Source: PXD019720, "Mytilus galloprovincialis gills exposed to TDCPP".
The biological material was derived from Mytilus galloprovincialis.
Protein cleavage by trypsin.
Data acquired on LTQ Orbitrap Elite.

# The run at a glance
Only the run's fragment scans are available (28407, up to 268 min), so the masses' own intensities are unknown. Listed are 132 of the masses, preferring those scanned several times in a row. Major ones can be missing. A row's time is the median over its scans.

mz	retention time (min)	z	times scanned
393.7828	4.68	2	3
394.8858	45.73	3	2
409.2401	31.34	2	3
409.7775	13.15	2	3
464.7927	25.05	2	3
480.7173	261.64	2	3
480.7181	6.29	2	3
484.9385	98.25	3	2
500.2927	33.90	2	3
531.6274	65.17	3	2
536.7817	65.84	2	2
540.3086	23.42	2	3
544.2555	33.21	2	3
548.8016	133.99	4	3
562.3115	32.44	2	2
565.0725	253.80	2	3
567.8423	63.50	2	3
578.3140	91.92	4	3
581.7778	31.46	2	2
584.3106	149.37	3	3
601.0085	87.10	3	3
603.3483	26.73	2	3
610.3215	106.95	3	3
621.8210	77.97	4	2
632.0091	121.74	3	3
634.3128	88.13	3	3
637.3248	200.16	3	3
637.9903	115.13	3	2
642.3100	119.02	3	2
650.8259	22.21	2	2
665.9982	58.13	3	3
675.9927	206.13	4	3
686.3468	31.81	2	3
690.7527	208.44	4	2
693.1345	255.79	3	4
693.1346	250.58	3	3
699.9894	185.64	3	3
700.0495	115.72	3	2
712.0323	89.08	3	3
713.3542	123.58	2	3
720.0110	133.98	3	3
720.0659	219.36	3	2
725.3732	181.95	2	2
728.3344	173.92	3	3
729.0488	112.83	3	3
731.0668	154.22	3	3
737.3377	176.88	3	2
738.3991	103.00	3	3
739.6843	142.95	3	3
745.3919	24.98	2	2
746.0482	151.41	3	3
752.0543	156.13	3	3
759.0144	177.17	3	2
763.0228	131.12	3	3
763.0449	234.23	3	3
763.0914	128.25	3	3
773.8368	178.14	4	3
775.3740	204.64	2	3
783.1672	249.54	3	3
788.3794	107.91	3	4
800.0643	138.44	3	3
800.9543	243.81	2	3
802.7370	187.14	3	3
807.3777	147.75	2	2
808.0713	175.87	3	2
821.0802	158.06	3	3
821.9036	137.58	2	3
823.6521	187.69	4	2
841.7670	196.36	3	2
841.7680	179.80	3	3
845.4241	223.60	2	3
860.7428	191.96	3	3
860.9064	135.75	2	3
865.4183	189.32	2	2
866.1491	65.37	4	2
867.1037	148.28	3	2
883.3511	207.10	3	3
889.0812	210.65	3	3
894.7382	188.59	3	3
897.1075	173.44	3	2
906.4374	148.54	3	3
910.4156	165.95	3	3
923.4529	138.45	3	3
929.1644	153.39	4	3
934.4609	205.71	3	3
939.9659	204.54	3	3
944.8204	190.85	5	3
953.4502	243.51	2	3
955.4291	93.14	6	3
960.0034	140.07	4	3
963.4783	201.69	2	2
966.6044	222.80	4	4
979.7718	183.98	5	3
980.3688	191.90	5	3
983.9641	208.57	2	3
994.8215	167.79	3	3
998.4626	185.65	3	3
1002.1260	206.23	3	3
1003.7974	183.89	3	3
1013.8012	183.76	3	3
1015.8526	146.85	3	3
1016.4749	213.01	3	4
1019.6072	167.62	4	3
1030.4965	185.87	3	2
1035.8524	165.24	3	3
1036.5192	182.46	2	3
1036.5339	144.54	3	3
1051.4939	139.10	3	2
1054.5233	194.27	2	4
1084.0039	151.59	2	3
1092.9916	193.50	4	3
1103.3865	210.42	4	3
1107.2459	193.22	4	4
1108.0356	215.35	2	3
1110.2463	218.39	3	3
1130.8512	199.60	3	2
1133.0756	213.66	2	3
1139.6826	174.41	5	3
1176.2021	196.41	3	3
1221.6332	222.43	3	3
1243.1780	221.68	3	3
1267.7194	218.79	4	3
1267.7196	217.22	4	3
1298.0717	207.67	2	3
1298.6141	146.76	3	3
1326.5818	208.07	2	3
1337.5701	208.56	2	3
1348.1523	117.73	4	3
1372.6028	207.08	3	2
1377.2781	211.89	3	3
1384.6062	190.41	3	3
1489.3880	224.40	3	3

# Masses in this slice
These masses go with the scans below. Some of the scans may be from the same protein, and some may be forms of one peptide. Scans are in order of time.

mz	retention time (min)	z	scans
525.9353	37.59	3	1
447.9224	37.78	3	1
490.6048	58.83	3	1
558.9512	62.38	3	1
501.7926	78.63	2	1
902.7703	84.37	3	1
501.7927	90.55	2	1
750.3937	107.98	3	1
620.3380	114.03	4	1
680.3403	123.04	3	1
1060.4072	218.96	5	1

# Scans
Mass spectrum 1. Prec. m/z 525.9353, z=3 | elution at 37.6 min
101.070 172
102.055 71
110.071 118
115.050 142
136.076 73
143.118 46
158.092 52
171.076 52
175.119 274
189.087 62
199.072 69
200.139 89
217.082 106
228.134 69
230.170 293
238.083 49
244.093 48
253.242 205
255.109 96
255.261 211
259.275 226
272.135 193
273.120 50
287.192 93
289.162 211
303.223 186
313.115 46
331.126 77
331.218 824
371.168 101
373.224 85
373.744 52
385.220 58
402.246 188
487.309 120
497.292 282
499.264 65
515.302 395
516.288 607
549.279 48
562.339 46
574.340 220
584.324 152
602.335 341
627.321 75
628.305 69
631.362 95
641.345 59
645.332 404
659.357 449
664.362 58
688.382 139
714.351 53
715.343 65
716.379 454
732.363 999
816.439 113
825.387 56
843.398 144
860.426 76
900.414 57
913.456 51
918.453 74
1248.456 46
Proposed peptides:
1. (+229.16)-TPSSGGQSENINR | 99%
Explained peaks: y_6 (732.363); b_1 (331.218); y_4 (516.288); b_6 (716.379); b_5 (659.357); y_5 (645.332); b_3 (515.302); b_4 (602.335); intact tag (230.170); b_3-H2O (497.292); y_1 (175.119); a_4 (574.340); y_2 (289.162); y_2-NH3 (272.135); y_3 (402.246); a_1 (303.223); imm Q (101.070); b_4-H2O (584.324); y_7-NH3 (843.398); internal GG (115.050); a_6 (688.382); a_3 (487.309); internal SE (217.082); internal GQS-H2O (255.109); a_5 (631.362); internal NI-CO (200.139); internal SEN (331.126); y_7 (860.426); y_5-H2O (627.321); imm E (102.055); internal NI (228.134); y_5-NH3 (628.305); internal SE-H2O (199.072); y_4-NH3 (499.264); y_6-NH3 (715.343); internal SE-CO (189.087); b_5-H2O (641.345); y_3-NH3 (385.220); y_8-NH3 (900.414); y_6-H2O (714.351); y_1-NH3 (158.092); b_8-H2O (913.456); internal GQS (273.120); internal EN (244.093); internal SEN-H2O (313.115)

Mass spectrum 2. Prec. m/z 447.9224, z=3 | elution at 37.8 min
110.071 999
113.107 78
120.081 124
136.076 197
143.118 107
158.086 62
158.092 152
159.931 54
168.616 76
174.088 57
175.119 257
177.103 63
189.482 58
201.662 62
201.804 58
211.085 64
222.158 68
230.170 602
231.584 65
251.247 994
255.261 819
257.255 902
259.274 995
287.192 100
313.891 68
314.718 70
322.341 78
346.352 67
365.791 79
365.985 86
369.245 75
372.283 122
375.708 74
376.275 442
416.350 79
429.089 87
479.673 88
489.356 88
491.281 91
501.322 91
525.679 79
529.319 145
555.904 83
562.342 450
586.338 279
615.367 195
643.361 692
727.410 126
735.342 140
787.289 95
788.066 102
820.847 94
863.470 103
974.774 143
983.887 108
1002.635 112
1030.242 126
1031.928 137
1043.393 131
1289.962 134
Proposed peptides:
1. (+229.16)-GIEGGHDAK(+229.16) | 75%
Explained peaks: imm H (110.071); b_5 (643.361); intact tag (230.170); y_3 (562.342); y_1 (376.275); b_4 (586.338); a_5 (615.367); b_3 (529.319); a_2 (372.283); b_1 (287.192); a_3 (501.322)

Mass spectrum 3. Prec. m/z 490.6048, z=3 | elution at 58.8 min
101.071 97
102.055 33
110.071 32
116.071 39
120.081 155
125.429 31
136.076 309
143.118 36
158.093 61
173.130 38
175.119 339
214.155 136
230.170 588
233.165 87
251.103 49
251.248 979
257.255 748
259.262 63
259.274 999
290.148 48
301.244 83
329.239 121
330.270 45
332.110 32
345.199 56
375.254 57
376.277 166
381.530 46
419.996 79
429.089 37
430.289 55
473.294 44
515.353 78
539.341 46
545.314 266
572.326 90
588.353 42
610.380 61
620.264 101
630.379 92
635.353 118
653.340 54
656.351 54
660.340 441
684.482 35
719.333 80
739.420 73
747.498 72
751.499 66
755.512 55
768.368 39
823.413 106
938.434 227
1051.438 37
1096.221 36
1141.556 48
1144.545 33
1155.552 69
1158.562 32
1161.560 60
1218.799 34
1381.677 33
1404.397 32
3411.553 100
Proposed peptides:
1. (+229.16)-VTDDYDK(+229.16)R | 99%
Explained peaks: intact tag (230.170); b_4 (660.340); y_1 (175.119); imm Y (136.076); b_3 (545.314); b_6 (938.434); b_1 (329.239); b_5 (823.413); y_3-NH3 (630.379); a_1 (301.244); y_2-NH3 (515.353); y_1-NH3 (158.093); b_2 (430.289); internal TDD (332.110)

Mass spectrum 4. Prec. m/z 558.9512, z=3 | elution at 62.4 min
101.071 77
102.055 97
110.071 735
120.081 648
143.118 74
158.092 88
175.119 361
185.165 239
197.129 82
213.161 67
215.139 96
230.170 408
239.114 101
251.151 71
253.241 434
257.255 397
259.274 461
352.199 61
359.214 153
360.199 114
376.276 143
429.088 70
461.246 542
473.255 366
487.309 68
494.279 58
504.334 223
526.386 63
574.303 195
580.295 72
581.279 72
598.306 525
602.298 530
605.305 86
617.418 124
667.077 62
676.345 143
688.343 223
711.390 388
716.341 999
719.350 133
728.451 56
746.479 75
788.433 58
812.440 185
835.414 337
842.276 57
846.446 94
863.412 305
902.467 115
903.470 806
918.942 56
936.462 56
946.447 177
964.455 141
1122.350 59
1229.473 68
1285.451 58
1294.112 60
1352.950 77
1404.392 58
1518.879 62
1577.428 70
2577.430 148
Proposed peptides:
1. (+229.16)-ENENFTLHTANR | 99%
Explained peaks: b_4 (716.341); imm H (110.071); imm F (120.081); y_4 (461.246); b_3 (602.298); y_5 (598.306); intact tag (230.170); y_6 (711.390); b_2 (473.255); y_1 (175.119); a_5 (835.414); b_5 (863.412); a_4 (688.343); a_3 (574.303); y_7 (812.440); b_6-H2O (946.447); b_1 (359.214); b_6 (964.455); y_3 (360.199); internal HT (239.114); imm E (102.055); internal TL (215.139); y_1-NH3 (158.092); internal TL-H2O (197.129); y_5-H2O (580.295); y_5-NH3 (581.279); internal LH (251.151); internal TLH (352.199); a_6 (936.462)

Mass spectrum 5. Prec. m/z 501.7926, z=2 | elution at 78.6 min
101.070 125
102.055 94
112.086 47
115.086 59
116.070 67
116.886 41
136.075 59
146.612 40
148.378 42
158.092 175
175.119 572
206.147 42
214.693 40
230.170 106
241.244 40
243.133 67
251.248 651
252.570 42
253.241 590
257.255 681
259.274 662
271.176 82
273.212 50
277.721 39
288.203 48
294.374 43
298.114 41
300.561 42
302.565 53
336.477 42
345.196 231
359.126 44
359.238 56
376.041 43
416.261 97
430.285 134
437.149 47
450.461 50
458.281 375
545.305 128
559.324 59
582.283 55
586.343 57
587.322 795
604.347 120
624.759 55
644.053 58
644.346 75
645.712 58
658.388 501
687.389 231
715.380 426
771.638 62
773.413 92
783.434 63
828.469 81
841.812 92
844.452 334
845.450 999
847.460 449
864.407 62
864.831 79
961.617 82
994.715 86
Proposed peptides:
1. (+229.16)-DLGEALR | 85%
Explained peaks: y_1 (175.119); y_6 (658.388); b_5 (715.380); b_2 (458.281); a_5 (687.389); b_1 (345.196); y_1-NH3 (158.092); a_2 (430.285); y_5 (545.305); intact tag (230.170); imm E (102.055); y_2-NH3 (271.176); b_6 (828.469); b_4 (644.346); y_3 (359.238); y_2 (288.203); imm R-NH3 (112.086)

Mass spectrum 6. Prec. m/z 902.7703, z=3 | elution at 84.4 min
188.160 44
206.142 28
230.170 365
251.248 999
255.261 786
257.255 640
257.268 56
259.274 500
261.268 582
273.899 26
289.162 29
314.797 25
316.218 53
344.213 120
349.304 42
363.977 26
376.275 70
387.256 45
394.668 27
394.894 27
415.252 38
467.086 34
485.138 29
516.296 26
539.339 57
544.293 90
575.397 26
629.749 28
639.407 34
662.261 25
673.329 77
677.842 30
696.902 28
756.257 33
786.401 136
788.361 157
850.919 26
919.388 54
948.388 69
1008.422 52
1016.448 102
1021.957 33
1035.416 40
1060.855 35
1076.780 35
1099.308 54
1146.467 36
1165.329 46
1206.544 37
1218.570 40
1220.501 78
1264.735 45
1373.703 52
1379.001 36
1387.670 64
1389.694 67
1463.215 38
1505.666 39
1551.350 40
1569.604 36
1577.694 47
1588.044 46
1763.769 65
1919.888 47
Proposed peptides:
1. (+229.16)-NAEEDC(+57.02)SQGIK(+229.16)DDC(+57.02)SYK(+229.16) | 99%
Explained peaks: intact tag (230.170); b_5 (788.361); y_4 (786.401); b_1 (344.213); y_6 (1016.448); b_3 (544.293); b_9 (1220.501); b_4 (673.329); y_1 (376.275); b_6 (948.388); y_2 (539.339); a_1 (316.218); y_7 (1373.703); a_2 (387.256); b_7 (1035.416); b_2 (415.252); b_8-NH3 (1146.467); a_3 (516.296)

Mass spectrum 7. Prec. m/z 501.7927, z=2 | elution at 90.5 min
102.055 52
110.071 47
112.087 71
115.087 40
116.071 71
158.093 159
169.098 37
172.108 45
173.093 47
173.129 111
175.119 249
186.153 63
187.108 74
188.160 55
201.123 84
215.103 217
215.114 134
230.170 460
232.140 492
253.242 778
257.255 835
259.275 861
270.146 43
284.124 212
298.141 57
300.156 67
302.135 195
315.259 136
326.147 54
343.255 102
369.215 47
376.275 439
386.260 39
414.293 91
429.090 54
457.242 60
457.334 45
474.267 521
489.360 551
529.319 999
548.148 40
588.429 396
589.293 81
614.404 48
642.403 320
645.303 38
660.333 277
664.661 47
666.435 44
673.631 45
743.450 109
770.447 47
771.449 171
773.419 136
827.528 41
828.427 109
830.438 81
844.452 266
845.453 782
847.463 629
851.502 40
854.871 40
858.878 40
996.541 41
Proposed peptides:
1. (+229.16)-LADLEGR | 99%
Explained peaks: b_3 (529.319); y_4 (474.267); y_2 (232.140); intact tag (230.170); b_4 (642.403); y_6 (660.333); y_1 (175.119); b_5 (771.449); y_1-NH3 (158.093); a_1 (315.259); y_2-NH3 (215.114); a_5 (743.450); b_1 (343.255); b_2 (414.293); y_5 (589.293); imm R-NH3 (112.087); internal ADL (300.156); y_4-NH3 (457.242); imm E (102.055); a_4 (614.404)

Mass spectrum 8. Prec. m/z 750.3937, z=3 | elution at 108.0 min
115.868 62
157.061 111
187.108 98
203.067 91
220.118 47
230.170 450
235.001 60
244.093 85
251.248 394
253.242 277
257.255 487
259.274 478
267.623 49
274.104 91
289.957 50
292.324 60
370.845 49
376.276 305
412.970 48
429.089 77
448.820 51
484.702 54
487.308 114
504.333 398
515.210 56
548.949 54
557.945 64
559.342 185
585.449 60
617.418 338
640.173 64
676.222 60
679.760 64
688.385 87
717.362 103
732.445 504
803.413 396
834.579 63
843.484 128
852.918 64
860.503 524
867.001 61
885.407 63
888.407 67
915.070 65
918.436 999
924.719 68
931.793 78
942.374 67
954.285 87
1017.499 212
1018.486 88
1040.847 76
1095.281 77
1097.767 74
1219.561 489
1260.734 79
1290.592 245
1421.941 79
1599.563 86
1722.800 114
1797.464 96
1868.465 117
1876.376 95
Proposed peptides:
1. SNK(+229.16)EDDVSDAVQDIQK(+229.16) | 99%
Explained peaks: b_6 (918.436); y_5 (860.503); y_4 (732.445); b_9 (1219.561); intact tag (230.170); y_2 (504.333); b_5 (803.413); y_3 (617.418); y_1 (376.276); b_10 (1290.592); b_7 (1017.499); b_3 (559.342); y_5-NH3 (843.484); y_2-NH3 (487.308); internal K(+229.16)EDD (717.362); internal VS (187.108); internal SD (203.067); internal SDA (274.104); b_4 (688.385); internal QD (244.093)

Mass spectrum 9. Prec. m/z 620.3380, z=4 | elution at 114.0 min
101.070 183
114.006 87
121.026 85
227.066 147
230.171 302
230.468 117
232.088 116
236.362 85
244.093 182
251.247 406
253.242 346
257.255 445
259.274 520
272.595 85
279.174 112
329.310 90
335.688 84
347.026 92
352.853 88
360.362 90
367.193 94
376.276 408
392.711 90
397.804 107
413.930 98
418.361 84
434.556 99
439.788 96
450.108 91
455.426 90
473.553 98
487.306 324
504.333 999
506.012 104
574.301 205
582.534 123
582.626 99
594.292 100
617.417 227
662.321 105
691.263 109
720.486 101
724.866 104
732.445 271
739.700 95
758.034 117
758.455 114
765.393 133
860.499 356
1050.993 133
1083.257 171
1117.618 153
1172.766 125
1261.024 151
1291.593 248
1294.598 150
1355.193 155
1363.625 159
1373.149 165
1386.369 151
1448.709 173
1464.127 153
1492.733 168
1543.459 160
Against scan 8, this peptide measures about 229.16 Da heavier. The peaks in common include scan 8's y_1, y_2, y_3, y_4 and y_5.
Proposed peptides:
1. (+229.16)-SNK(+229.16)EDDVSDAVQDIQK(+229.16) | 90%
Explained peaks: y_2 (504.333); y_1 (376.276); y_5 (860.499); y_2-NH3 (487.306); intact tag (230.171); y_4 (732.445); y_3 (617.417); b_6^2 (574.301); imm Q (101.070); b_9^2 (724.866)

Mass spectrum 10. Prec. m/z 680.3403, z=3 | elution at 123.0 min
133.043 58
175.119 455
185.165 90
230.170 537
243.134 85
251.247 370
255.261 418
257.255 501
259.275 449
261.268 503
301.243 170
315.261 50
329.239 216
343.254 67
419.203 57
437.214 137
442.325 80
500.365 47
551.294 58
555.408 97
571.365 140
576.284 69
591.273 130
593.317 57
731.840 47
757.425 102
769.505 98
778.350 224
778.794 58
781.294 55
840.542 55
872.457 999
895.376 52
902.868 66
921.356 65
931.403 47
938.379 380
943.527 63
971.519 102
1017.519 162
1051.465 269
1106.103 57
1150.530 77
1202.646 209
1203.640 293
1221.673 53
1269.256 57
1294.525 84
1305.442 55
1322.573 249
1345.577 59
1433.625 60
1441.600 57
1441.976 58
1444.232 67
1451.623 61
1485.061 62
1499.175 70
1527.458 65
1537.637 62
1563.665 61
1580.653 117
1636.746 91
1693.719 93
Proposed peptides:
1. (+229.16)-VIEEGDVLC(+57.02)SDRFDR | 99%
Explained peaks: b_6 (872.457); intact tag (230.170); y_1 (175.119); y_7-NH3 (938.379); y_8-NH3 (1051.465); y_11-NH3 (1322.573); y_6-NH3 (778.350); b_1 (329.239); a_1 (301.243); b_3 (571.365); y_3 (437.214); y_13-NH3 (1580.653); b_7 (971.519); b_5 (757.425); internal IE (243.134); b_2 (442.325); y_9-NH3 (1150.530); y_4-NH3 (576.284); a_7 (943.527); y_12-NH3 (1451.623); imm C(cam) (133.043); y_4 (593.317); y_3-H2O (419.203)

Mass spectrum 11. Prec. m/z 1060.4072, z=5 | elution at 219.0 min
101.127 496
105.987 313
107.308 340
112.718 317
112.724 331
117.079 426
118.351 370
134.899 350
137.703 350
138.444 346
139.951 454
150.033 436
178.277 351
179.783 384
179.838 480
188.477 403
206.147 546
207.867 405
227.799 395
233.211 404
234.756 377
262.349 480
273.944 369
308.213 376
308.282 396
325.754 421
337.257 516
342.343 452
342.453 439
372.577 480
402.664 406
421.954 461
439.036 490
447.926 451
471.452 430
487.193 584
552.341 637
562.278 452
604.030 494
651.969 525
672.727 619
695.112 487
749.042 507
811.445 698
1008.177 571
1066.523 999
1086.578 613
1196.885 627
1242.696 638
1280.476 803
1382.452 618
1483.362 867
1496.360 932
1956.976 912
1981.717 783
Proposed peptides: unknown

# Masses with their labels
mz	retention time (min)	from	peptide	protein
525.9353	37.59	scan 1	(+229.16)-TPSSGGQSENINR	Hemicentin (A0A8B6GHQ6)
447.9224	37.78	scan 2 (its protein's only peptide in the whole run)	(+229.16)-GIEGGHDAK(+229.16) (uncertain)	Doublecortin domain-containing protein (A0A8B6DSZ8), if the peptide is right (rests on one peptide)
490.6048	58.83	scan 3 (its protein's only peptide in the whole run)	(+229.16)-VTDDYDK(+229.16)R	Dynein heavy chain, axonemal (A0A8B6FT09) (rests on one peptide)
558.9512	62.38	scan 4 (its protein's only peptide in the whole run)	(+229.16)-ENENFTLHTANR	Serpin B (A0A8B6EWL8) (rests on one peptide)
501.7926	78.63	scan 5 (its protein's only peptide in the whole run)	(+229.16)-DLGEALR	pyridoxal 5'-phosphate synthase (glutamine hydrolyzing) (A0A8B6FKX5) (rests on one peptide)
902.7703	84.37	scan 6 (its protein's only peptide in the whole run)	(+229.16)-NAEEDC(+57.02)SQGIK(+229.16)DDC(+57.02)SYK(+229.16)	Uncharacterized protein (A0A8B6C7Z7) (rests on one peptide)
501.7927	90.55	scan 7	(+229.16)-LADLEGR	Uncharacterized protein (A0A8B6BJB1)
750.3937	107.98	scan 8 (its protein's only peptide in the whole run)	SNK(+229.16)EDDVSDAVQDIQK(+229.16)	Uncharacterized protein (A0A8B6H9Y8) (rests on one peptide)
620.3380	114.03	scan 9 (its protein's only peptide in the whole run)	(+229.16)-SNK(+229.16)EDDVSDAVQDIQK(+229.16)	Uncharacterized protein (A0A8B6H9Y8) (rests on one peptide)
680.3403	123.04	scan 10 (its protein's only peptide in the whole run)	(+229.16)-VIEEGDVLC(+57.02)SDRFDR	Uncharacterized protein (A0A8B6BMQ0) (rests on one peptide)
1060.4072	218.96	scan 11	no label	-